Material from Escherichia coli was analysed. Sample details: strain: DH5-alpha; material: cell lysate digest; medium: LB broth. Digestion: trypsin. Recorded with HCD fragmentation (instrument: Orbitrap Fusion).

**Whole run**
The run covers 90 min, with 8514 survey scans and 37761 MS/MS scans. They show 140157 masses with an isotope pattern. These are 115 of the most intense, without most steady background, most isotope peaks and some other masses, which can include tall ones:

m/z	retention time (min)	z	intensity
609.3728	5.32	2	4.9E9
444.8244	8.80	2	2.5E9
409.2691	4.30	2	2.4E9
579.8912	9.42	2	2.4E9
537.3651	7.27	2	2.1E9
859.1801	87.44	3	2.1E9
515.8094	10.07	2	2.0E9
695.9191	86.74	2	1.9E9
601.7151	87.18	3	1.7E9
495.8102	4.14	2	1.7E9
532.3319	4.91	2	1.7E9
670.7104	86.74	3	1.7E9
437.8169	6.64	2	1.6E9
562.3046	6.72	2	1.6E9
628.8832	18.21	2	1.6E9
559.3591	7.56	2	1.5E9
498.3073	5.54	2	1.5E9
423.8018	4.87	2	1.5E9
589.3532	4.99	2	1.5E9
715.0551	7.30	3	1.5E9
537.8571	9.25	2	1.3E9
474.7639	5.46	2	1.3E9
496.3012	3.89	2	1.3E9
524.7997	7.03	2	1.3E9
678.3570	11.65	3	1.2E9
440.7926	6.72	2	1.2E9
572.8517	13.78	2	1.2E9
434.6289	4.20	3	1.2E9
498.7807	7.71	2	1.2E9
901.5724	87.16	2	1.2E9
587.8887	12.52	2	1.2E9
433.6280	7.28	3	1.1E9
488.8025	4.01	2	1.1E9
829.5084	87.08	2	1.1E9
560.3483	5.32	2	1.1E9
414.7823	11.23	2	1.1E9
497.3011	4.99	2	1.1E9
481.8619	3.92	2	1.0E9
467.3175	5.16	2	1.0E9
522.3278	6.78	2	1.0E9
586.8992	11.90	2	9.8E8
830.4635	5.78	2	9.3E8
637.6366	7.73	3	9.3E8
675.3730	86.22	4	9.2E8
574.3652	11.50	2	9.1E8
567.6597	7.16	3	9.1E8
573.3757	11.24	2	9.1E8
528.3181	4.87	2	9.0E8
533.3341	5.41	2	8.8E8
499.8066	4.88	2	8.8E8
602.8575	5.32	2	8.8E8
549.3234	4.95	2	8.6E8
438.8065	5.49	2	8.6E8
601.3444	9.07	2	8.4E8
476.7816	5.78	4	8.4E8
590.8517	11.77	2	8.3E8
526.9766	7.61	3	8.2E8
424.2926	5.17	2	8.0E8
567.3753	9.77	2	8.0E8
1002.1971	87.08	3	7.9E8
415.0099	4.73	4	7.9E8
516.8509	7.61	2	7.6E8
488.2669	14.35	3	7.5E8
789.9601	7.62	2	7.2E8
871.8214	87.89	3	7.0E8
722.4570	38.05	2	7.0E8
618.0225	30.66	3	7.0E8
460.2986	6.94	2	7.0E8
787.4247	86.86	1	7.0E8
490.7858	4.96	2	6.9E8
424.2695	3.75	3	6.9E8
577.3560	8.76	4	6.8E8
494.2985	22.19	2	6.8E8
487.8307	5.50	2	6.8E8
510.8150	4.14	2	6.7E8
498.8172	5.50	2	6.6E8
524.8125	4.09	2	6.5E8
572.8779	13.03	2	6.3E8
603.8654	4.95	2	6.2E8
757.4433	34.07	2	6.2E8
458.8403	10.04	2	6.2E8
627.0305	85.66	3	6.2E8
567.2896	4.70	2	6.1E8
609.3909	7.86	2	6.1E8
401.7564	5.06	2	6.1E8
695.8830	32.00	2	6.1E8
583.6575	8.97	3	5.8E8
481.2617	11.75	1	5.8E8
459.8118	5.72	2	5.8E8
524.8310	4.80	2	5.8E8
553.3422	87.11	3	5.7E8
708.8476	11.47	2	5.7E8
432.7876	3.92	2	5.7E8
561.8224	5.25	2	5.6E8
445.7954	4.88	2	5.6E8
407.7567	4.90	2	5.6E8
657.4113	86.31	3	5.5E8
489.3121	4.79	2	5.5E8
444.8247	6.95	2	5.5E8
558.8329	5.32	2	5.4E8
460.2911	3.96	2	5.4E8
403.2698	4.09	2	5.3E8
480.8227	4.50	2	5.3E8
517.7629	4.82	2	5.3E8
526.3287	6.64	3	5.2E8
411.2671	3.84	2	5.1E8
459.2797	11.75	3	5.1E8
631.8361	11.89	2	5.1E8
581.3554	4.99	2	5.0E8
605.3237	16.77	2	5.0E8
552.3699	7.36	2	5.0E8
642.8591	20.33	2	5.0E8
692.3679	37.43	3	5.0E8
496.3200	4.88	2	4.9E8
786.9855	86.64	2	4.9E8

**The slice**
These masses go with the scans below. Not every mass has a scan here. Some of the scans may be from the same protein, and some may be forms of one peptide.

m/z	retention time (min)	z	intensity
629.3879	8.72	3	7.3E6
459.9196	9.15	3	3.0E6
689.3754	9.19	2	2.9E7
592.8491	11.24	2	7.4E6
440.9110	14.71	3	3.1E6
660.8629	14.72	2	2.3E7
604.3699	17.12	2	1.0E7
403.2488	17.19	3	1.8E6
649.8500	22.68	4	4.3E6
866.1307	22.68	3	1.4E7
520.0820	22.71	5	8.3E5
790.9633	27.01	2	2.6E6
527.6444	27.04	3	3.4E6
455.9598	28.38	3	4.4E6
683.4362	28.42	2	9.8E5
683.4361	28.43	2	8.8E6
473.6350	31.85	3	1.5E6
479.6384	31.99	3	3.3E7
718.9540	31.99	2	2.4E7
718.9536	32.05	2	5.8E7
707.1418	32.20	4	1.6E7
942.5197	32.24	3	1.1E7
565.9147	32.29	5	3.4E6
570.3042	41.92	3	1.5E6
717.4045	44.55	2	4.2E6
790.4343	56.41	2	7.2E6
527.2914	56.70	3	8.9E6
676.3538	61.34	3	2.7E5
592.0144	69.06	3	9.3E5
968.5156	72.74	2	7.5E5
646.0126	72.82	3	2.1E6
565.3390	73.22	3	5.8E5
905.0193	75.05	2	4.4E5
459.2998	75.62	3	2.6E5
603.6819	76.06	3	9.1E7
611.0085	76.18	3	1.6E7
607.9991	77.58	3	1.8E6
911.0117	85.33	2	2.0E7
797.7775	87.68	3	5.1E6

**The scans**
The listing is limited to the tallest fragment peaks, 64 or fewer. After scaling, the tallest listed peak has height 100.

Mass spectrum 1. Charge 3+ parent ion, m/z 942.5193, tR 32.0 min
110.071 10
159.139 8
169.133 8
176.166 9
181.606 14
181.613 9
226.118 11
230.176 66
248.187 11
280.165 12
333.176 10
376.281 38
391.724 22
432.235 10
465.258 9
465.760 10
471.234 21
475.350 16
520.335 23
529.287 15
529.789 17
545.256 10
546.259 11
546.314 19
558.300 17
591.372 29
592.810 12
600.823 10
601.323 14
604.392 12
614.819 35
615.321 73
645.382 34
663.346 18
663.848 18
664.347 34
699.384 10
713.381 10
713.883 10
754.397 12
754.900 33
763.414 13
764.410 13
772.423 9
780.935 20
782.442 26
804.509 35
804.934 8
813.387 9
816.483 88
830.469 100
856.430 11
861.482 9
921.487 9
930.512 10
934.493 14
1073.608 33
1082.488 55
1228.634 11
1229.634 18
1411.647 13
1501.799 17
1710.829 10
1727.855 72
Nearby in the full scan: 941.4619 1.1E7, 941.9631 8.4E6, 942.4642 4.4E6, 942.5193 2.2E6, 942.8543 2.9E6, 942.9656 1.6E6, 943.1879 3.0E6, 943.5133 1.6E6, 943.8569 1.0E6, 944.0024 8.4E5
Proposed peptides:
1) (+229.16)-SQTVHFQGNPVTVANSIPQAGSK(+229.16) - 99%
Source protein: Thiol peroxidase (tpx, P0A864)
What each peak is:
* 110.071 = Imm-H
* 376.281 = y1
* 391.724 = b5^2
* 465.258 = b6^2
* 465.760 = b6^2 isotope
* 520.335 = y3
* 529.287 = b7^2
* 529.789 = b7^2 isotope
* 546.314 = b3
* 591.372 = y4
* 614.819 = b9^2
* 645.382 = b4
* 663.346 = b10^2
* 663.848 = b10^2 isotope
* 754.397 = b12-H2O^2
* 754.900 = b12-NH3^2
* 763.414 = b12^2
* 782.442 = b5
* 816.483 = y6
* 1228.634 = b9

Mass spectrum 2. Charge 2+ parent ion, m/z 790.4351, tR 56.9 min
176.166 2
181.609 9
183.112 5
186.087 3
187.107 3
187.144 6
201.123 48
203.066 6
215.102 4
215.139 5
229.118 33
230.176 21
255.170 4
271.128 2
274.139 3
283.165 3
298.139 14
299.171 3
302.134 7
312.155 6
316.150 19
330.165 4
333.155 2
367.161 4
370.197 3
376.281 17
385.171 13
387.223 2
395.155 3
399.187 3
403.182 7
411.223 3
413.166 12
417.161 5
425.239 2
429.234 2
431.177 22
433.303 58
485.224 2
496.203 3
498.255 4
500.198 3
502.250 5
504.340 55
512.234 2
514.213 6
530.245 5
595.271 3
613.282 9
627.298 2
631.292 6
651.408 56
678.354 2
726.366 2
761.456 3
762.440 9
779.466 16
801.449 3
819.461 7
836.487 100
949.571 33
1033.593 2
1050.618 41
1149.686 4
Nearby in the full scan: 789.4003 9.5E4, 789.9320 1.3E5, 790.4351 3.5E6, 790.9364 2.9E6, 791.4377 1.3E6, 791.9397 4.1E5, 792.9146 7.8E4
Proposed peptides:
1) DLSDVTLGQFAGK(+229.16) - 99%
Source protein: Thiol peroxidase (tpx, P0A864)
What each peak is:
* 186.087 = internal-GQ
* 187.107 = internal-DV-CO
* 187.144 = internal-TL-CO
* 201.123 = a2
* 203.066 = internal-SD
* 215.102 = internal-DV
* 215.139 = internal-TL
* 229.118 = b2
* 298.139 = b3-H2O
* 299.171 = internal-LGQ
* 302.134 = internal-SDV
* 316.150 = b3
* 333.155 = internal-GQF
* 376.281 = y1
* 403.182 = a4
* 413.166 = b4-H2O
* 429.234 = internal-DVTL
* 431.177 = b4
* 433.303 = y2
* 502.250 = a5
* 504.340 = y3
* 512.234 = b5-H2O
* 530.245 = b5
* 613.282 = b6-H2O
* 631.292 = b6
* 651.408 = y4
* 726.366 = b7-H2O
* 762.440 = y5-NH3
* 779.466 = y5
* 819.461 = y6-NH3
* 836.487 = y6
* 949.571 = y7
* 1033.593 = y8-NH3
* 1050.618 = y8
* 1149.686 = y9

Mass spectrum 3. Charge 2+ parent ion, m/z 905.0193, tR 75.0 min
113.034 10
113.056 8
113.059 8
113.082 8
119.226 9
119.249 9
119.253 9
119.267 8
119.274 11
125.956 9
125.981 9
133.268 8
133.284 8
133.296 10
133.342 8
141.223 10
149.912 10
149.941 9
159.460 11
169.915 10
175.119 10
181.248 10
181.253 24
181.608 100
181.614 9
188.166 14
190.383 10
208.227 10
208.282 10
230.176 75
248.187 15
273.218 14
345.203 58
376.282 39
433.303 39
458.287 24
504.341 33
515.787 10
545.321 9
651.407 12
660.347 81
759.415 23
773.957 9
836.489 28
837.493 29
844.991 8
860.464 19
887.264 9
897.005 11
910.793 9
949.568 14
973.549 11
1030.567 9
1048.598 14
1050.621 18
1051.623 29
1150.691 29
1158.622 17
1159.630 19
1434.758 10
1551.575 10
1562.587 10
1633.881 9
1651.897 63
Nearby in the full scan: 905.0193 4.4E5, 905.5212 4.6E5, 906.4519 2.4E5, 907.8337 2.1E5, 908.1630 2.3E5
Against scan 2, this peptide measures about 229.17 Da heavier. The peaks in common include that scan's y1, y2, y3, y4, y6, y7 and y8. Shifted by that mass: that scan's b2 to 458.287, b3 to 545.321, b4 to 660.347, b5 to 759.415, b6 to 860.464.
Proposed peptides:
1) (+229.16)-DLSDVTLGQFAGK(+229.16) - 99%
Source protein: Thiol peroxidase (tpx, P0A864)
What each peak is:
* 345.203 = b1
* 376.282 = y1
* 433.303 = y2
* 458.287 = b2
* 504.341 = y3
* 545.321 = b3
* 651.407 = y4
* 660.347 = b4
* 759.415 = b5
* 836.489 = y6
* 837.493 = y6 isotope
* 860.464 = b6
* 949.568 = y7
* 973.549 = b7
* 1030.567 = b8
* 1050.621 = y8
* 1158.622 = b9
* 1159.630 = b9 isotope

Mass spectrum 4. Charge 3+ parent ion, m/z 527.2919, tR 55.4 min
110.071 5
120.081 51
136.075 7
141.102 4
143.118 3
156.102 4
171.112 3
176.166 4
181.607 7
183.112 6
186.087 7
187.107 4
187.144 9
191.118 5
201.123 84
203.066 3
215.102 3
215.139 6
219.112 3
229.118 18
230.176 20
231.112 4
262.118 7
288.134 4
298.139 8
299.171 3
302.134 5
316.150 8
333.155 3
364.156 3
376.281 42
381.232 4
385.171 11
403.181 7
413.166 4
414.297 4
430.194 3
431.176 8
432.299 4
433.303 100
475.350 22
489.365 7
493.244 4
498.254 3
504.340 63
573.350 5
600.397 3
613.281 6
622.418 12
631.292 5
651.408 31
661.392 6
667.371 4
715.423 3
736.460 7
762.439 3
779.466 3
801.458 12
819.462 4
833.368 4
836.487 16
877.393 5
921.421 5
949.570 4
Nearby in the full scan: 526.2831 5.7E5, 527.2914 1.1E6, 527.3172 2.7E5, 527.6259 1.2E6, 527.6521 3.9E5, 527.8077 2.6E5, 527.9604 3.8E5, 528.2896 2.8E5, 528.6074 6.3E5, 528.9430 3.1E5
Same neutral mass as scan 2, at another charge, but 2 min earlier. Recurring here: that scan's b6, y1, y2, y3, y4, y5, y6 and y7.
Proposed peptides:
1) DLSDVTLGQFAGK(+229.16) - 99%
Source protein: Thiol peroxidase (tpx, P0A864)
What each peak is:
* 120.081 = Imm-F
* 143.118 = internal-LG-CO
* 171.112 = internal-LG
* 186.087 = internal-GQ
* 187.107 = internal-DV-CO
* 187.144 = internal-TL-CO
* 191.118 = internal-FA-CO
* 201.123 = a2
* 203.066 = internal-SD
* 215.102 = internal-DV
* 215.139 = internal-TL
* 219.112 = internal-FA
* 229.118 = b2
* 298.139 = b3-H2O
* 299.171 = internal-LGQ
* 302.134 = internal-SDV
* 316.150 = b3
* 333.155 = internal-GQF
* 376.281 = y1
* 403.181 = a4
* 413.166 = b4-H2O
* 431.176 = b4
* 433.303 = y2
* 504.340 = y3
* 613.281 = b6-H2O
* 631.292 = b6
* 651.408 = y4
* 667.371 = y11-H2O^2
* 762.439 = y5-NH3
* 779.466 = y5
* 819.462 = y6-NH3
* 836.487 = y6
* 949.570 = y7

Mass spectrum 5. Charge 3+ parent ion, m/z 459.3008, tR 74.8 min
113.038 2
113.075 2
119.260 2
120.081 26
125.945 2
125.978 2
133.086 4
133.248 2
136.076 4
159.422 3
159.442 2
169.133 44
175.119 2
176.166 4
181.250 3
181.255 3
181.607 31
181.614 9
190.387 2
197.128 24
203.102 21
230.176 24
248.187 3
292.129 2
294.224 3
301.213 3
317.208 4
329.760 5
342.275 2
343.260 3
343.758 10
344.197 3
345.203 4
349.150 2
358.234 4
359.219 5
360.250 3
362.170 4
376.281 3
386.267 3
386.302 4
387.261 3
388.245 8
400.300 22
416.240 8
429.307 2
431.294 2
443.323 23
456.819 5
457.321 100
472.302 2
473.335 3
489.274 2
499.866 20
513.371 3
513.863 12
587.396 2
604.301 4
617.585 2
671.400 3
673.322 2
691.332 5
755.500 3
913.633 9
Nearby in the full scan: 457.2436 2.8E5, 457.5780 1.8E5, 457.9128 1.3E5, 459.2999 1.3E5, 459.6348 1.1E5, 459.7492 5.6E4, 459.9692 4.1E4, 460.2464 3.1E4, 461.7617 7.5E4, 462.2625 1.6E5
Proposed peptides:
1) (+229.16)-K(+229.16)VLNIFPS - 85%
2) none of these - 15%
Source protein: Thiol peroxidase (tpx, P0A864)
What each peak is:
* 120.081 = Imm-F
* 203.102 = y2
* 294.224 = b1^2
* 343.758 = b2^2
* 400.300 = b3^2
* 457.321 = b4^2
* 513.863 = b5^2
* 587.396 = b6^2
* 913.633 = b4

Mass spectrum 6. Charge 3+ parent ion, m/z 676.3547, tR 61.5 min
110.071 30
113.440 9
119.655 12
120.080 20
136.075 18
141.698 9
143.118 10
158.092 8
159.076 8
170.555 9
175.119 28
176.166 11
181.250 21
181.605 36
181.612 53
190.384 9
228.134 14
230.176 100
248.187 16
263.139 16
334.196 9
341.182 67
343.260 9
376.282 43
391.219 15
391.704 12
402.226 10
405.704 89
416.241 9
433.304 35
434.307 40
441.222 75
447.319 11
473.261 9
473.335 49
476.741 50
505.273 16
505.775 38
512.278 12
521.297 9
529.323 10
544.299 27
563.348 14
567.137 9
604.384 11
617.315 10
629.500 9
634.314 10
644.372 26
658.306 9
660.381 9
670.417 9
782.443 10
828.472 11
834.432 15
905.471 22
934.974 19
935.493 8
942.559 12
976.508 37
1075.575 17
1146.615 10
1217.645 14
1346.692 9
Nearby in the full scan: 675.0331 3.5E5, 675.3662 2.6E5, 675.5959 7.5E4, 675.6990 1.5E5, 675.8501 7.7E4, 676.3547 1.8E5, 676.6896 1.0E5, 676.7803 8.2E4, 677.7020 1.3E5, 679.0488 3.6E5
Proposed peptides:
1) (+229.16)-GDAAHEAAVAANVAMLMR - 99%
Source protein: Bifunctional protein TrpGD (trpGD, P00904)
What each peak is:
* 110.071 = Imm-H
* 158.092 = y1-NH3
* 175.119 = y1
* 341.182 = b5^2
* 402.226 = b2
* 405.704 = b6^2
* 441.222 = b7^2
* 473.261 = b3
* 476.741 = b8^2
* 544.299 = b4
* 834.432 = y7
* 905.471 = y8
* 976.508 = y9
* 1075.575 = y10
* 1146.615 = y11
* 1217.645 = y12
* 1346.692 = y13

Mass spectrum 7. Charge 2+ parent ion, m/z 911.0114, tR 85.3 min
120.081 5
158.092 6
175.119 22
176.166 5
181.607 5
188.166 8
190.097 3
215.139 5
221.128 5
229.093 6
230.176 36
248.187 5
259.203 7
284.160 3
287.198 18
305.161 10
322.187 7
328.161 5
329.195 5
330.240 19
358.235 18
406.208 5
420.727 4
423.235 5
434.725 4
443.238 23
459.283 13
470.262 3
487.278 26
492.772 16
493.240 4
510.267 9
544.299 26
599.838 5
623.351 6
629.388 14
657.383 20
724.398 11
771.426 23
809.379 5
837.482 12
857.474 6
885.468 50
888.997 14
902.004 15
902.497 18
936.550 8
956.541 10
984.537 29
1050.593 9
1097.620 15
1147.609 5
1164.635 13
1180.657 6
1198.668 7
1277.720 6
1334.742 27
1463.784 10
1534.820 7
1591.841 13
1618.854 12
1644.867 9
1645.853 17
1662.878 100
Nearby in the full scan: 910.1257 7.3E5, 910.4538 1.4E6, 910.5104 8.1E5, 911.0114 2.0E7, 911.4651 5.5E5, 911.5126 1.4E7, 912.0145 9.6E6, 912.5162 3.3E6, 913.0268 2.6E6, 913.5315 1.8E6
Proposed peptides:
1) (+229.16)-GAEGLNNVITLSTFR - 99%
Source protein: Thiol peroxidase (tpx, P0A864)
What each peak is:
* 120.081 = Imm-F
* 158.092 = y1-NH3
* 175.119 = y1
* 215.139 = internal-IT
* 229.093 = internal-NN
* 305.161 = y2-NH3
* 322.187 = y2
* 328.161 = internal-NNV
* 406.208 = y3-NH3
* 423.235 = y3
* 493.240 = y4-NH3
* 510.267 = y4
* 623.351 = y5
* 657.383 = b5
* 724.398 = y6
* 771.426 = b6
* 837.482 = y7
* 885.468 = b7
* 902.004 = precursor-H2O^2
* 902.497 = precursor-NH3^2
* 936.550 = y8
* 956.541 = a8
* 984.537 = b8
* 1050.593 = y9
* 1097.620 = b9
* 1147.609 = y10-NH3
* 1164.635 = y10
* 1180.657 = b10-H2O
* 1198.668 = b10
* 1277.720 = y11
* 1334.742 = y12
* 1463.784 = y13
* 1534.820 = y14

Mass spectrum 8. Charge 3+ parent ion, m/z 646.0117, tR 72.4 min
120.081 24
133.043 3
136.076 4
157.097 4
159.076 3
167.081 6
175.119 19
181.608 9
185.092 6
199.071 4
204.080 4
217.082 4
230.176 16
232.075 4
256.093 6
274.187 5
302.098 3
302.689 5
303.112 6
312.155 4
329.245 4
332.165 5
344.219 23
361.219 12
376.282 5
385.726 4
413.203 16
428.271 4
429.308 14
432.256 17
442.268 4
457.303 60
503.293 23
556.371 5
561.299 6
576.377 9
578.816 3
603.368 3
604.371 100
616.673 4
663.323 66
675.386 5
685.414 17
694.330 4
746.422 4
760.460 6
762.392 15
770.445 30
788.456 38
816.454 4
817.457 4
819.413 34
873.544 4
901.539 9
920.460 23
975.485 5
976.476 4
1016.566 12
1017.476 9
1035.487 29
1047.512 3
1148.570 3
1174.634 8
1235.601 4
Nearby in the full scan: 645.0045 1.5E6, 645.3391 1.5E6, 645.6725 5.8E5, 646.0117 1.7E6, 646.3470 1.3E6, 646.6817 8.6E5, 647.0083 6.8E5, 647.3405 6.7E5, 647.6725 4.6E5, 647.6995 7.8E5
Proposed peptides:
1) (+229.16)-NIFPSIDTGVC(+57.02)AASVR - 99%
Source protein: Thiol peroxidase (tpx, P0A864)
What each peak is:
* 120.081 = Imm-F
* 133.043 = Imm-C(cam)
* 157.097 = internal-GV
* 159.076 = internal-TG
* 167.081 = internal-PS-H2O
* 175.119 = y1
* 185.092 = internal-PS
* 199.071 = internal-DT-H2O
* 204.080 = internal-C(+57.02)A-CO
* 217.082 = internal-DT
* 232.075 = internal-C(+57.02)A
* 274.187 = y2
* 303.112 = internal-C(+57.02)AA
* 332.165 = y6^2
* 361.219 = y3
* 413.203 = internal-PSID
* 432.256 = y4
* 503.293 = y5
* 604.371 = b3
* 663.323 = y6
* 760.460 = a5
* 762.392 = y7
* 770.445 = b5-H2O
* 788.456 = b5
* 819.413 = y8
* 873.544 = a6
* 901.539 = b6
* 920.460 = y9
* 1016.566 = b7
* 1017.476 = y10-H2O
* 1035.487 = y10
* 1148.570 = y11
* 1174.634 = b9
* 1235.601 = y12

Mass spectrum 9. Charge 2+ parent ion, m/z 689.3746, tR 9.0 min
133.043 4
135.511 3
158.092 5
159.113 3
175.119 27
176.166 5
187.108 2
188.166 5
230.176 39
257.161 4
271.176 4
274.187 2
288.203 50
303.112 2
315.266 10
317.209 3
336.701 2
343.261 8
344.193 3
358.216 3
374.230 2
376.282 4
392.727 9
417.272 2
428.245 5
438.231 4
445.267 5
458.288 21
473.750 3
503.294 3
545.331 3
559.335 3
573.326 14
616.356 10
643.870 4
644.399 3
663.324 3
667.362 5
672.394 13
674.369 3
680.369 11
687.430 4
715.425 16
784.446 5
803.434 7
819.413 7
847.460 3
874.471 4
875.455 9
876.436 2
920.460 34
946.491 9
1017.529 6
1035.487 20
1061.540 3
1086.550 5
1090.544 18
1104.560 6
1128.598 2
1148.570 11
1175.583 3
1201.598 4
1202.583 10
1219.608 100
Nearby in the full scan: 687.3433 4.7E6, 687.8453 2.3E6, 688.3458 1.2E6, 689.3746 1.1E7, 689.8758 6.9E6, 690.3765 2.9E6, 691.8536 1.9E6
Relative to scan 8, the neutral mass is about 558.28 Da lighter. Recurring here: scan 8's y1, y2, y5, y6, y8, y9 and y10. Shifted by that mass: scan 8's b6 to 343.261 (b1 here), b7 to 458.288 (b2 here), b9 to 616.356 (b4 here).
Proposed peptides:
1) (+229.16)-IDTGVC(+57.02)AASVR - 99%
Source protein: Thiol peroxidase (tpx, P0A864)
What each peak is:
* 133.043 = Imm-C(cam)
* 158.092 = y1-NH3
* 175.119 = y1
* 257.161 = y2-NH3
* 274.187 = y2
* 303.112 = internal-C(+57.02)AA
* 315.266 = a1
* 343.261 = b1
* 344.193 = y3-NH3
* 458.288 = b2
* 503.294 = y5
* 559.335 = b3
* 616.356 = b4
* 663.324 = y6
* 680.369 = precursor-H2O^2
* 687.430 = a5
* 715.425 = b5
* 819.413 = y8
* 847.460 = a6
* 875.455 = b6
* 920.460 = y9
* 946.491 = b7
* 1017.529 = b8
* 1035.487 = y10
* 1086.550 = b9-H2O
* 1104.560 = b9

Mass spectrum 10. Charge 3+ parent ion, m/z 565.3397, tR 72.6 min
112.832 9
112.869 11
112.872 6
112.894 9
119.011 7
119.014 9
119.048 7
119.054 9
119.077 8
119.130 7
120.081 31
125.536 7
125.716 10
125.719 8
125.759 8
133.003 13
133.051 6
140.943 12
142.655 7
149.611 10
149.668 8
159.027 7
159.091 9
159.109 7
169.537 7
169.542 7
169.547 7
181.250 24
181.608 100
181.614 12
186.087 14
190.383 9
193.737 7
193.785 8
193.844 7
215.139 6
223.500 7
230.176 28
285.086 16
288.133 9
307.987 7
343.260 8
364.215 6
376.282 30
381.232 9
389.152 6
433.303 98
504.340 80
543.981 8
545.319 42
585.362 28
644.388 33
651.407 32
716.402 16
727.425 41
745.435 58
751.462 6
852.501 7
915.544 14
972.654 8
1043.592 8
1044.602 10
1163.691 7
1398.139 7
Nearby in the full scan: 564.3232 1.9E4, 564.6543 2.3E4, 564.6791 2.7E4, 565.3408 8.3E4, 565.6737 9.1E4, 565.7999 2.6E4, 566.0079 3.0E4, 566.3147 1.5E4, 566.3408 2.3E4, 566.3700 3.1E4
Against scan 2, the neutral mass is about 114.14 Da heavier. Recurring here: scan 2's y1, y2, y3 and y4. Moved by the same mass: that scan's b2 to 343.260 (b1 here), b4 to 545.319 (b3 here), b5 to 644.388 (b4 here), b6 to 745.435 (b5 here).
Proposed peptides:
1) (+229.16)-LSDVTLGQFAGK(+229.16) - 99%
Source protein: Thiol peroxidase (tpx, P0A864)
What each peak is:
* 120.081 = Imm-F
* 215.139 = internal-TL
* 343.260 = b1
* 376.282 = y1
* 433.303 = y2
* 504.340 = y3
* 545.319 = b3
* 644.388 = b4
* 651.407 = y4
* 727.425 = b5-H2O
* 745.435 = b5
* 915.544 = b7
* 1043.592 = b8
* 1044.602 = b8 isotope

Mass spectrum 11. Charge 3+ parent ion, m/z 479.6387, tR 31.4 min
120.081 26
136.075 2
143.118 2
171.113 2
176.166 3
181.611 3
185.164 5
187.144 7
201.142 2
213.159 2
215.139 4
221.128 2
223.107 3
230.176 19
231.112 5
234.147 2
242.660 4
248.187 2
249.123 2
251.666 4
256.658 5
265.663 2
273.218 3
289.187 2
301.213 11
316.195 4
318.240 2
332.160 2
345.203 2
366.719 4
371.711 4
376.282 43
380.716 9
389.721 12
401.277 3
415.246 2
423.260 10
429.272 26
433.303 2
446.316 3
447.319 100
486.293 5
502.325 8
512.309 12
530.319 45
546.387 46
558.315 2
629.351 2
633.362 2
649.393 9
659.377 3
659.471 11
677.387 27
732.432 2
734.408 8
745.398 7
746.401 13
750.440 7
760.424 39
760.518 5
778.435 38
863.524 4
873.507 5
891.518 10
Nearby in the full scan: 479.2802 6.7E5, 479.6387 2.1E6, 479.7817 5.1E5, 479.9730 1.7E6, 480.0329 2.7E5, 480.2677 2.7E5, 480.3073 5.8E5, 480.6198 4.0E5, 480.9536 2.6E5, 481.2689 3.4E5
Proposed peptides:
1) (+229.16)-AQTFTLVAK(+229.16) - 99%
Source protein: Thiol peroxidase (tpx, P0A864)
What each peak is:
* 120.081 = Imm-F
* 273.218 = a1
* 301.213 = b1
* 376.282 = y1
* 401.277 = a2
* 429.272 = b2
* 447.319 = y2
* 502.325 = a3
* 512.309 = b3-H2O
* 530.319 = b3
* 546.387 = y3
* 649.393 = a4
* 659.377 = b4-H2O
* 659.471 = y4
* 677.387 = b4
* 750.440 = a5
* 760.424 = b5-H2O
* 760.518 = y5
* 778.435 = b5
* 863.524 = a6
* 873.507 = b6-H2O
* 891.518 = b6

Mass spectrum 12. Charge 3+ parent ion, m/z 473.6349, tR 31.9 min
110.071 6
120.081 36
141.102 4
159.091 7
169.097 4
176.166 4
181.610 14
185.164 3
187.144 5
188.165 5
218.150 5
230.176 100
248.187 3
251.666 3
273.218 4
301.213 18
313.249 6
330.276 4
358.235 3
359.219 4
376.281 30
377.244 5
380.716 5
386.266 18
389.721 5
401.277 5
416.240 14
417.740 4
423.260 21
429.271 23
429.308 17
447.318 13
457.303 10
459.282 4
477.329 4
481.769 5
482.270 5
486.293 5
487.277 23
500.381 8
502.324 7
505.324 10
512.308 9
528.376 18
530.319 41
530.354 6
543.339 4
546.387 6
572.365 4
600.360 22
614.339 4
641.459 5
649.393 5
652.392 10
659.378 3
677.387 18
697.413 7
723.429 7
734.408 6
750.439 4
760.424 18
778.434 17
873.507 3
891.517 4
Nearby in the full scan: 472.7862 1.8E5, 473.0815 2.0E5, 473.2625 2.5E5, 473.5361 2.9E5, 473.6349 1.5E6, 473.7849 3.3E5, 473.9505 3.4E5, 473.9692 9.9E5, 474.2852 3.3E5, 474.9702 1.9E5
Proposed peptides: unidentified

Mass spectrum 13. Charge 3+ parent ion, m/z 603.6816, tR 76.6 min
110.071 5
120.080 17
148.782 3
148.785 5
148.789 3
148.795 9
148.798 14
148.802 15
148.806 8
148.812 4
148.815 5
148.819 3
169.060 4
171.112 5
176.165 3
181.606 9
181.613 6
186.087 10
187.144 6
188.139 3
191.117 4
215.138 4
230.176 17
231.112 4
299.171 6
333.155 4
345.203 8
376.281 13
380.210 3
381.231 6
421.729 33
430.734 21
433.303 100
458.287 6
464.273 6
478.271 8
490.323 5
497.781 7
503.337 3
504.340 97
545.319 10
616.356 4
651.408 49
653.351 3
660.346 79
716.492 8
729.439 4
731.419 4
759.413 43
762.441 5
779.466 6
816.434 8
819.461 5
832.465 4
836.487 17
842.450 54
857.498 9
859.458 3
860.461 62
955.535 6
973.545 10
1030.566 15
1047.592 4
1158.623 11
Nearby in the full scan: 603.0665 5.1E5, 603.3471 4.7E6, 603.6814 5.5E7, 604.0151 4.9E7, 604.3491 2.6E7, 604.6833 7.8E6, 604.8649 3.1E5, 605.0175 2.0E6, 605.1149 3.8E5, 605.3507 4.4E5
Same neutral mass as scan 3, in a different charge state, but 2 min later. Recurring here: that scan's b7, b8, b9, y1, y2, y3, y4 and y6.
Proposed peptides:
1) (+229.16)-DLSDVTLGQFAGK(+229.16) - 99%
Source protein: Thiol peroxidase (tpx, P0A864)
What each peak is:
* 120.080 = Imm-F
* 171.112 = internal-LG
* 186.087 = internal-GQ
* 345.203 = b1
* 376.281 = y1
* 433.303 = y2
* 458.287 = b2
* 504.340 = y3
* 545.319 = b3
* 651.408 = y4
* 660.346 = b4
* 731.419 = a5
* 759.413 = b5
* 762.441 = y5-NH3
* 779.466 = y5
* 819.461 = y6-NH3
* 832.465 = a6
* 836.487 = y6
* 842.450 = b6-H2O
* 860.461 = b6
* 955.535 = b7-H2O
* 973.545 = b7
* 1030.566 = b8
* 1158.623 = b9

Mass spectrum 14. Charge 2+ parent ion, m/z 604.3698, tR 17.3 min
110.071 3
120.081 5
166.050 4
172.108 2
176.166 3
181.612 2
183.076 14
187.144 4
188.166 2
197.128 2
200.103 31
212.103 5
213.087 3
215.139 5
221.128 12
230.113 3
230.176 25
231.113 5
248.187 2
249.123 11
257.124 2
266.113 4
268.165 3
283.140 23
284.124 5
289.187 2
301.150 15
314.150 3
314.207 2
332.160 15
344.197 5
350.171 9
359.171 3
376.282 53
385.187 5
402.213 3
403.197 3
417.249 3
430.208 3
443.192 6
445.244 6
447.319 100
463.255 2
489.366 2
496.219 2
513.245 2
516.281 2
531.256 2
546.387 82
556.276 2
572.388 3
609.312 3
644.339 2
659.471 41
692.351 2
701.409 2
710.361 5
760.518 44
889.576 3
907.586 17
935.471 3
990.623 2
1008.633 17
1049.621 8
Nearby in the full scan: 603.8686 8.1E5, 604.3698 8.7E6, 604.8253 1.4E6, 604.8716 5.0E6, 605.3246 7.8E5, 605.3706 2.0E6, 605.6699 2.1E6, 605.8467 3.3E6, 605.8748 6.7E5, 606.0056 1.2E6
Compared with scan 11, the neutral mass is about 229.17 Da lighter. The peaks in common include scan 11's y1, y2, y3, y4 and y5. Shifted by that mass: that scan's b2 to 200.103, b3 to 301.150.
Proposed peptides:
1) AQTFTLVAK(+229.16) - 99%
Source protein: Thiol peroxidase (tpx, P0A864)
What each peak is:
* 120.081 = Imm-F
* 172.108 = a2
* 183.076 = b2-NH3
* 187.144 = internal-TL-CO
* 197.128 = internal-TL-H2O
* 200.103 = b2
* 212.103 = internal-QT-H2O
* 215.139 = internal-TL
* 221.128 = internal-TF-CO
* 230.113 = internal-QT
* 231.113 = internal-TF-H2O
* 249.123 = internal-TF
* 283.140 = b3-H2O
* 284.124 = b3-NH3
* 301.150 = b3
* 314.207 = internal-TLV
* 332.160 = internal-TFT-H2O
* 350.171 = internal-TFT
* 376.282 = y1
* 430.208 = b4-H2O
* 447.319 = y2
* 463.255 = internal-TFTL
* 531.256 = b5-H2O
* 546.387 = y3
* 644.339 = b6-H2O
* 659.471 = y4
* 760.518 = y5
* 889.576 = y6-H2O
* 907.586 = y6
* 990.623 = y7-H2O
* 1008.633 = y7

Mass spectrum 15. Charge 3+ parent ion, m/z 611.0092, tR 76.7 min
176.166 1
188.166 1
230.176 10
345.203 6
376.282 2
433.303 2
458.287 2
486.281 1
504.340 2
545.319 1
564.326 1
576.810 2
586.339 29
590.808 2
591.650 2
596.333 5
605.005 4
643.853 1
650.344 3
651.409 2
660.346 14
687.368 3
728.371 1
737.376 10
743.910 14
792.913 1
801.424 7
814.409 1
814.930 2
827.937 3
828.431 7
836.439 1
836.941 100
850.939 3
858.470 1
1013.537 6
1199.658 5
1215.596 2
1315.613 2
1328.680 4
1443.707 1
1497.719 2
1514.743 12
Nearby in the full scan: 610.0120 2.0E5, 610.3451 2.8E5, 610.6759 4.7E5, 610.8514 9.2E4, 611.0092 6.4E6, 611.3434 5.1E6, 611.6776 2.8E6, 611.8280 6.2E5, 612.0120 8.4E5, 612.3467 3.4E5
Proposed peptides: none found

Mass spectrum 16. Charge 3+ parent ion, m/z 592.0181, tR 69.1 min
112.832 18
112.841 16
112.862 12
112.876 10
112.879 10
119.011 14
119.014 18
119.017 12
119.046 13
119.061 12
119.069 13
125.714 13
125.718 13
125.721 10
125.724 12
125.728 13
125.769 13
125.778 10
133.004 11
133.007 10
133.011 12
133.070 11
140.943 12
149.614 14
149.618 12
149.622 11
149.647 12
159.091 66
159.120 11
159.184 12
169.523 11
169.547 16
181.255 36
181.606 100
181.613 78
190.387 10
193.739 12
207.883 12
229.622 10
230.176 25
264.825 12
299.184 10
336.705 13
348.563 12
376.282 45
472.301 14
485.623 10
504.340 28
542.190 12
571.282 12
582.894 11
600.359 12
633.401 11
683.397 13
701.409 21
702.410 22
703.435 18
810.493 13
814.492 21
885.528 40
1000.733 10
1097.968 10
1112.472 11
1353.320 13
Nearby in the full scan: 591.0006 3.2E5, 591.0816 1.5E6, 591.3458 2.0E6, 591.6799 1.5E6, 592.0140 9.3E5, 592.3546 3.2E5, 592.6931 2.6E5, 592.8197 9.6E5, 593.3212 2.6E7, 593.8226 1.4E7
Proposed peptides:
1) (+229.16)-LEQTLAWAQQK(+229.16) - 99%
Source protein: Bifunctional protein TrpGD (trpGD, P00904)
What each peak is:
* 159.091 = Imm-W
* 376.282 = y1
* 472.301 = b2
* 504.340 = y2
* 600.359 = b3
* 683.397 = b4-H2O
* 701.409 = b4
* 703.435 = y4
* 814.492 = b5
* 885.528 = b6

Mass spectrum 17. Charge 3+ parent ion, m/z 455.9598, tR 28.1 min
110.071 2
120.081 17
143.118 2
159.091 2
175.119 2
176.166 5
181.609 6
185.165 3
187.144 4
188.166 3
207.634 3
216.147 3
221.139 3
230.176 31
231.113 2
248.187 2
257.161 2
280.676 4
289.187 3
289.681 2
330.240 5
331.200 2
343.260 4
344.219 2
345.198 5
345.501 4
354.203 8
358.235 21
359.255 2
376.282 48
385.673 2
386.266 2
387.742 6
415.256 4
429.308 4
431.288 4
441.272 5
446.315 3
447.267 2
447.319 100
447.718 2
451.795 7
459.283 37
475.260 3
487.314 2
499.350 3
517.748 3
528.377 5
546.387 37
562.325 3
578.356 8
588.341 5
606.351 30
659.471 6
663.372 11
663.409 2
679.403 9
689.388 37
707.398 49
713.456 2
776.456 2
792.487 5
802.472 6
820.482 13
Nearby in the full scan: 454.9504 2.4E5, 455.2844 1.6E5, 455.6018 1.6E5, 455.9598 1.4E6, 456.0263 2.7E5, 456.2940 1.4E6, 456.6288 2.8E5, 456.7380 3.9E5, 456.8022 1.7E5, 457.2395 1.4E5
Relative to scan 11, the neutral mass is about 71.04 Da lighter. Shared peaks include scan 11's y1, y2, y3 and y4. Moved by the same mass: scan 11's b2 to 358.235 (b1 here), b3 to 459.283 (b2 here), b4 to 606.351 (b3 here), b5 to 707.398 (b4 here), b6 to 820.482 (b5 here).
Proposed peptides:
1) (+229.16)-QTFTLVAK(+229.16) - 99%
Source protein: Thiol peroxidase (tpx, P0A864)
What each peak is:
* 120.081 = Imm-F
* 330.240 = y4^2
* 358.235 = b1
* 359.255 = y1-NH3
* 376.282 = y1
* 429.308 = y2-H2O
* 431.288 = a2
* 441.272 = b2-H2O
* 447.319 = y2
* 459.283 = b2
* 528.377 = y3-H2O
* 546.387 = y3
* 578.356 = a3
* 588.341 = b3-H2O
* 606.351 = b3
* 659.471 = y4
* 679.403 = a4
* 689.388 = b4-H2O
* 707.398 = b4
* 792.487 = a5
* 802.472 = b5-H2O
* 820.482 = b5

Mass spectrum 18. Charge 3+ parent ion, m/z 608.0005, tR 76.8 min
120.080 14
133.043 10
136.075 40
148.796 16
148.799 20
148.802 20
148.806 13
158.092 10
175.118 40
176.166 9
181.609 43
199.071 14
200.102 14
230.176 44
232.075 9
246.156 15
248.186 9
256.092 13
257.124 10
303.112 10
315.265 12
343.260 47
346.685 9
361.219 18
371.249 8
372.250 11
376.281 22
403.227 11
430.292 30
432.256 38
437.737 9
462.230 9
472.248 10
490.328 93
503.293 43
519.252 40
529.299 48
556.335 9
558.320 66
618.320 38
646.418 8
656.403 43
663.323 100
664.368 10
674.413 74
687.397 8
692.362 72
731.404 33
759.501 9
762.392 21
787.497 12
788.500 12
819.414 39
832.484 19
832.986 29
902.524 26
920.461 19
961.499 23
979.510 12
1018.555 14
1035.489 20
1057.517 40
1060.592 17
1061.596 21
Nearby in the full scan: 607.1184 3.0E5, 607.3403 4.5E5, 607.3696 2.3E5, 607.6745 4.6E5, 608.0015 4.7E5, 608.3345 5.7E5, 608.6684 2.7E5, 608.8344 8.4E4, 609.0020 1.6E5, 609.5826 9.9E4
Against scan 8, this peptide measures about 114.03 Da lighter. The peaks in common include that scan's y3, y4, y5, y6, y7, y8, y9 and y10. Shifted by that mass: that scan's b3 to 490.328 (b2 here), b5 to 674.413 (b4 here), b6 to 787.497 (b5 here), b7 to 902.524 (b6 here), b9 to 1060.592 (b8 here).
Proposed peptides:
1) (+229.16)-IFPSIDTGVC(+57.02)AASVR - 99%
Source protein: Thiol peroxidase (tpx, P0A864)
What each peak is:
* 120.080 = Imm-F
* 133.043 = Imm-C(cam)
* 158.092 = y1-NH3
* 175.118 = y1
* 232.075 = internal-C(+57.02)A
* 303.112 = internal-C(+57.02)AA
* 361.219 = y3
* 432.256 = y4
* 490.328 = b2
* 503.293 = y5
* 656.403 = b4-H2O
* 663.323 = y6
* 674.413 = b4
* 759.501 = a5
* 762.392 = y7
* 787.497 = b5
* 788.500 = b5 isotope
* 819.414 = y8
* 902.524 = b6
* 920.461 = y9
* 1035.489 = y10
* 1060.592 = b8
* 1061.596 = b8 isotope

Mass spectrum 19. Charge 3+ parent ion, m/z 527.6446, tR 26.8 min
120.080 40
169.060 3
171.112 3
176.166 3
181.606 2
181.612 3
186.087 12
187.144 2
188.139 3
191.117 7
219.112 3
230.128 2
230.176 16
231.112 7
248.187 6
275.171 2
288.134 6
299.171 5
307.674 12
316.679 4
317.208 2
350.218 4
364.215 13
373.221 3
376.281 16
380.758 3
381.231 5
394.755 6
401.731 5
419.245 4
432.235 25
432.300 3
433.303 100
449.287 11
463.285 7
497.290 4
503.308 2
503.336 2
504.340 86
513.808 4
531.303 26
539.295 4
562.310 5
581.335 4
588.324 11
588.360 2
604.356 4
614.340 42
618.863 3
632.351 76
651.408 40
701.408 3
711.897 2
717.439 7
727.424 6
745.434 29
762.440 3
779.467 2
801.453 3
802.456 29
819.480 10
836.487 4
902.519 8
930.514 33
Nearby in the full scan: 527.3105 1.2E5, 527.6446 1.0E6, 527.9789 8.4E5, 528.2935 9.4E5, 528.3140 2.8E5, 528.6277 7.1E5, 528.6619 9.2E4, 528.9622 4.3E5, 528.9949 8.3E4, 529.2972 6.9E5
Relative to scan 2, this peptide measures about 1.06 Da heavier. Shared peaks include scan 2's y1, y2, y3, y4, y5 and y6. Shifted by that mass: scan 2's b3 to 317.208 (b1 here), b4 to 432.235 (b2 here), b5 to 531.303 (b3 here), b6 to 632.351 (b4 here).
Proposed peptides:
1) (+229.16)-SDVTLGQFAGK(+229.16) - 99%
Source protein: Thiol peroxidase (tpx, P0A864)
What each peak is:
* 120.080 = Imm-F
* 171.112 = internal-LG
* 186.087 = internal-GQ
* 317.208 = b1
* 376.281 = y1
* 432.235 = b2
* 433.303 = y2
* 503.308 = a3
* 504.340 = y3
* 531.303 = b3
* 604.356 = a4
* 614.340 = b4-H2O
* 632.351 = b4
* 651.408 = y4
* 717.439 = a5
* 727.424 = b5-H2O
* 745.434 = b5
* 762.440 = y5-NH3
* 779.467 = y5
* 802.456 = b6
* 836.487 = y6
* 902.519 = a7
* 930.514 = b7

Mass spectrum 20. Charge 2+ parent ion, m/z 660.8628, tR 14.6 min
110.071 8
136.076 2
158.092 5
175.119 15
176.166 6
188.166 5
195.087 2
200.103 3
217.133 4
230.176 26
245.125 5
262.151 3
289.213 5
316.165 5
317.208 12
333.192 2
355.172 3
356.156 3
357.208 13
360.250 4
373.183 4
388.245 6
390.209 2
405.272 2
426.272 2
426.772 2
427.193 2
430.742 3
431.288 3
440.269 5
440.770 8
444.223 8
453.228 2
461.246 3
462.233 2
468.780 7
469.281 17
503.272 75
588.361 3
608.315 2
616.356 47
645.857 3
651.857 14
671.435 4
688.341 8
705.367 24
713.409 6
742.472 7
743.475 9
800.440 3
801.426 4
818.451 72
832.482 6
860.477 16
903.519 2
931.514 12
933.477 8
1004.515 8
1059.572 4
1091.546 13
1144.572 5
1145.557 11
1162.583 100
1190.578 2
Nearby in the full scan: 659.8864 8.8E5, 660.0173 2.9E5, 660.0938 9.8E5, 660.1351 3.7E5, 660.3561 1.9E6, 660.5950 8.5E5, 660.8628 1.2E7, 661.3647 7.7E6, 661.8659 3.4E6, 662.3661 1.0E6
Proposed peptides:
1) (+229.16)-SADLPFAQSR - 99%
Source protein: Thiol peroxidase (tpx, P0A864)
What each peak is:
* 158.092 = y1-NH3
* 175.119 = y1
* 200.103 = internal-AQ
* 245.125 = y2-NH3
* 262.151 = y2
* 316.165 = internal-PFA
* 373.183 = y3-NH3
* 390.209 = y3
* 444.223 = y4-NH3
* 461.246 = y4
* 608.315 = y5
* 616.356 = b4
* 651.857 = precursor-H2O^2
* 688.341 = y6-NH3
* 705.367 = y6
* 713.409 = b5
* 800.440 = y7-H2O
* 801.426 = y7-NH3
* 818.451 = y7
* 832.482 = a6
* 860.477 = b6
* 903.519 = a7
* 931.514 = b7
* 933.477 = y8
* 1004.515 = y9
* 1059.572 = b8

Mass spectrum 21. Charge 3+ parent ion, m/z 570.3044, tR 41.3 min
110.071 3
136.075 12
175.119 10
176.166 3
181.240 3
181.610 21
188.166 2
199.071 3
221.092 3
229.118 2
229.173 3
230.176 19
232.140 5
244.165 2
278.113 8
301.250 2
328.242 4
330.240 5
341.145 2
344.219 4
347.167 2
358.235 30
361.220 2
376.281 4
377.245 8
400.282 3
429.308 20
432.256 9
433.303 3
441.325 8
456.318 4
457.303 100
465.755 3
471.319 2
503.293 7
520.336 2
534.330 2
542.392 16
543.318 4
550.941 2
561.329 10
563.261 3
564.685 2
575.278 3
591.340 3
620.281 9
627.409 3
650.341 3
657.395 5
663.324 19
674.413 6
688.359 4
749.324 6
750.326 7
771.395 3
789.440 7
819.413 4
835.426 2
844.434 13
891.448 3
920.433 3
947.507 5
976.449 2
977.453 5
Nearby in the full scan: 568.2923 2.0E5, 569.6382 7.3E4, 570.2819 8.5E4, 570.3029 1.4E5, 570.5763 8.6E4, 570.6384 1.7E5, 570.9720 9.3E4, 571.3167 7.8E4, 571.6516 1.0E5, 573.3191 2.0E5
Against scan 18, the neutral mass is about 113.09 Da lighter. Recurring here: that scan's y1, y3, y4, y5, y6 and y8. Shifted by that mass: scan 18's b2 to 377.245 (b1 here), b4 to 561.329 (b3 here), b5 to 674.413 (b4 here), b6 to 789.440 (b5 here), b8 to 947.507 (b7 here).
Proposed peptides:
1) (+229.16)-FPSIDTGVC(+57.02)AASVR - 99%
Source protein: Thiol peroxidase (tpx, P0A864)
What each peak is:
* 175.119 = y1
* 361.220 = y3
* 377.245 = b1
* 432.256 = y4
* 503.293 = y5
* 543.318 = b3-H2O
* 561.329 = b3
* 663.324 = y6
* 674.413 = b4
* 789.440 = b5
* 819.413 = y8
* 947.507 = b7

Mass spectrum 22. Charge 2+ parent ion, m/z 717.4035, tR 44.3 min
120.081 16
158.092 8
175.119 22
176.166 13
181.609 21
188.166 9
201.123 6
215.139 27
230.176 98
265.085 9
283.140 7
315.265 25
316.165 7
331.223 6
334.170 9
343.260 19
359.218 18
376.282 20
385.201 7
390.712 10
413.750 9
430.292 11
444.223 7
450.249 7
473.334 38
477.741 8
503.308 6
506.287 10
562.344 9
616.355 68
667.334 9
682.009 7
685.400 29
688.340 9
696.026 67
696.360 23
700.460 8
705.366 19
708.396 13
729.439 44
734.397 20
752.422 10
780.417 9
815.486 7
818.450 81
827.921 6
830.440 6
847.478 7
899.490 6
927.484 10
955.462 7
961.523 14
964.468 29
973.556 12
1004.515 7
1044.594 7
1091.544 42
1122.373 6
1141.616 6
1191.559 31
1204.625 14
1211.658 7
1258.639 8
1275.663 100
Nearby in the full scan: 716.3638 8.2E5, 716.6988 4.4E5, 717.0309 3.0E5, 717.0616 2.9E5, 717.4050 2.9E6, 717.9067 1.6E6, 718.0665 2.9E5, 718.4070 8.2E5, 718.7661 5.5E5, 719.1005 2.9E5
Relative to scan 20, the neutral mass is about 113.08 Da heavier. The peaks in common include scan 20's y1, y6, y7 and y9. Shifted by that mass: scan 20's b4 to 729.439 (b5 here), b6 to 973.556 (b7 here), b7 to 1044.594 (b8 here).
Proposed peptides:
1) (+229.16)-ISADLPFAQSR - 99%
Source protein: Thiol peroxidase (tpx, P0A864)
What each peak is:
* 120.081 = Imm-F
* 158.092 = y1-NH3
* 175.119 = y1
* 315.265 = a1
* 316.165 = internal-PFA
* 343.260 = b1
* 430.292 = b2
* 444.223 = y4-NH3
* 473.334 = a3
* 616.355 = b4
* 688.340 = y6-NH3
* 705.366 = y6
* 708.396 = precursor-H2O^2
* 729.439 = b5
* 818.450 = y7
* 973.556 = b7
* 1004.515 = y9
* 1044.594 = b8
* 1091.544 = y10

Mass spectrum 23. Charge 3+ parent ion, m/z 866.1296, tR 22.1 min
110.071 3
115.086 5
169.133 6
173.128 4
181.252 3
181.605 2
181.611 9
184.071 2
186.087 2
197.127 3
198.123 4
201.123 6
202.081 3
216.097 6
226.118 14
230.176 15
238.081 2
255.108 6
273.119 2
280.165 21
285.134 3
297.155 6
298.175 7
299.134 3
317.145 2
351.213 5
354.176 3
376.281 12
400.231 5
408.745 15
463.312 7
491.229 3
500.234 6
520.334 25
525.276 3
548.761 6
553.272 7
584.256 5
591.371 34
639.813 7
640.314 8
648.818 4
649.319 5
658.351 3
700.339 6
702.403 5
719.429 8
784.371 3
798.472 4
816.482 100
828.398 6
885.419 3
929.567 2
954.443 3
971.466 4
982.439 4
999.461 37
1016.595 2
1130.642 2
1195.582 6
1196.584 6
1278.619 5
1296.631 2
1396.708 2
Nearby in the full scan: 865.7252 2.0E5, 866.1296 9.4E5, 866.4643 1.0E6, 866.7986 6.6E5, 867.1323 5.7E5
Relative to scan 1, the neutral mass is about 229.17 Da lighter. Recurring here: that scan's y1, y3, y4 and y6. Shifted by that mass, divided by the ion's charge: scan 1's b3 to 317.145, b5 to 553.272, b9 to 999.461, b9^2 to 500.234, b10^2 to 548.761.
Proposed peptides:
1) SQTVHFQGNPVTVANSIPQAGSK(+229.16) - 99%
Source protein: Thiol peroxidase (tpx, P0A864)
What each peak is:
* 110.071 = Imm-H
* 169.133 = internal-PV-CO
* 173.128 = internal-TV-CO
* 184.071 = internal-NS-H2O
* 186.087 = internal-QG
* 197.127 = internal-PV
* 198.123 = internal-PQ-CO
* 201.123 = internal-TV
* 202.081 = internal-NS
* 216.097 = b2
* 226.118 = internal-PQ
* 255.108 = internal-ANS-H2O
* 273.119 = internal-ANS
* 280.165 = internal-PVT-H2O
* 285.134 = internal-HF
* 297.155 = internal-PQA
* 298.175 = internal-PVT
* 299.134 = b3-H2O
* 317.145 = b3
* 351.213 = y5-H2O^2
* 354.176 = internal-PQAG
* 376.281 = y1
* 400.231 = y6-NH3^2
* 408.745 = y6^2
* 463.312 = y2
* 491.229 = b9-H2O^2
* 500.234 = b9^2
* 520.334 = y3
* 525.276 = a5
* 548.761 = b10^2
* 553.272 = b5
* 591.371 = y4
* 639.813 = b12-H2O^2
* 640.314 = b12-NH3^2
* 648.818 = b12^2
* 649.319 = b12^2 isotope
* 700.339 = b6
* 702.403 = y5-NH3
* 719.429 = y5
* 798.472 = y6-H2O
* 816.482 = y6
* 828.398 = b7
* 885.419 = b8
* 929.567 = y7
* 971.466 = a9
* 982.439 = b9-NH3
* 999.461 = b9
* 1016.595 = y8
* 1130.642 = y9
* 1195.582 = b11
* 1196.584 = b11 isotope
* 1278.619 = b12-H2O
* 1296.631 = b12

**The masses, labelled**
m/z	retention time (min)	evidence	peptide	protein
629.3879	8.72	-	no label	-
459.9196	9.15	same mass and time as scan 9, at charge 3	(+229.16)-IDTGVC(+57.02)AASVR	tpx
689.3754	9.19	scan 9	(+229.16)-IDTGVC(+57.02)AASVR	tpx
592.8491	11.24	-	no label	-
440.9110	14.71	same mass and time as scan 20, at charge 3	(+229.16)-SADLPFAQSR	tpx
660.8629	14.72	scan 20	(+229.16)-SADLPFAQSR	tpx
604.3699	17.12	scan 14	AQTFTLVAK(+229.16)	tpx
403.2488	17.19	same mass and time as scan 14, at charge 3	AQTFTLVAK(+229.16)	tpx
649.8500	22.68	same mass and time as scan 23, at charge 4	SQTVHFQGNPVTVANSIPQAGSK(+229.16)	tpx
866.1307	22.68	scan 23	SQTVHFQGNPVTVANSIPQAGSK(+229.16)	tpx
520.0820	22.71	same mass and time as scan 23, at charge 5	SQTVHFQGNPVTVANSIPQAGSK(+229.16)	tpx
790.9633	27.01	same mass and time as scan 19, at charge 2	(+229.16)-SDVTLGQFAGK(+229.16)	tpx
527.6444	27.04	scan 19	(+229.16)-SDVTLGQFAGK(+229.16)	tpx
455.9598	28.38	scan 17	(+229.16)-QTFTLVAK(+229.16)	tpx
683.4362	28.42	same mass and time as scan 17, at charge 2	(+229.16)-QTFTLVAK(+229.16)	tpx
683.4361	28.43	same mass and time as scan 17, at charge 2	(+229.16)-QTFTLVAK(+229.16)	tpx
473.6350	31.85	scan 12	no label	-
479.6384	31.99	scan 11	(+229.16)-AQTFTLVAK(+229.16)	tpx
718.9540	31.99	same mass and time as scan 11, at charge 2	(+229.16)-AQTFTLVAK(+229.16)	tpx
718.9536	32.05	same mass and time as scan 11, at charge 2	(+229.16)-AQTFTLVAK(+229.16)	tpx
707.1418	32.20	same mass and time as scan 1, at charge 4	(+229.16)-SQTVHFQGNPVTVANSIPQAGSK(+229.16)	tpx
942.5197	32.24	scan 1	(+229.16)-SQTVHFQGNPVTVANSIPQAGSK(+229.16)	tpx
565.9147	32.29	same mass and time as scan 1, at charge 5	(+229.16)-SQTVHFQGNPVTVANSIPQAGSK(+229.16)	tpx
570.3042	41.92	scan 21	(+229.16)-FPSIDTGVC(+57.02)AASVR	tpx
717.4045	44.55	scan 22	(+229.16)-ISADLPFAQSR	tpx
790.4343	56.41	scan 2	DLSDVTLGQFAGK(+229.16)	tpx
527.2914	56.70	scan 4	DLSDVTLGQFAGK(+229.16)	tpx
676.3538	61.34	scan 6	(+229.16)-GDAAHEAAVAANVAMLMR	trpGD
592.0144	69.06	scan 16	(+229.16)-LEQTLAWAQQK(+229.16)	trpGD
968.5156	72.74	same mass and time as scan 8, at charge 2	(+229.16)-NIFPSIDTGVC(+57.02)AASVR	tpx
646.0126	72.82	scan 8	(+229.16)-NIFPSIDTGVC(+57.02)AASVR	tpx
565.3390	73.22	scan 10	(+229.16)-LSDVTLGQFAGK(+229.16)	tpx
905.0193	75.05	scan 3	(+229.16)-DLSDVTLGQFAGK(+229.16)	tpx
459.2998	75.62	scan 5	(+229.16)-K(+229.16)VLNIFPS	tpx
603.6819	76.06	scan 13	(+229.16)-DLSDVTLGQFAGK(+229.16)	tpx
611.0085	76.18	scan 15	no label	-
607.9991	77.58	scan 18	(+229.16)-IFPSIDTGVC(+57.02)AASVR	tpx
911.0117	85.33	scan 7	(+229.16)-GAEGLNNVITLSTFR	tpx
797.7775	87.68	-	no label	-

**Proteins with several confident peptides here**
- Scans 1, 2, 3, 4, 5, 7, 8, 9, 10, 11, 13, 14, 17, 18, 19, 20, 21, 22 and 23: 14 peptides of Thiol peroxidase (tpx, P0A864). These scans cover residues 2-46, 48-66, 83-93 and 96-110 of its 168 residues.
- Scans 6 and 16: 2 peptides of Bifunctional protein TrpGD (trpGD, P00904). These scans cover residues 183-193 and 480-497 of its 531 residues.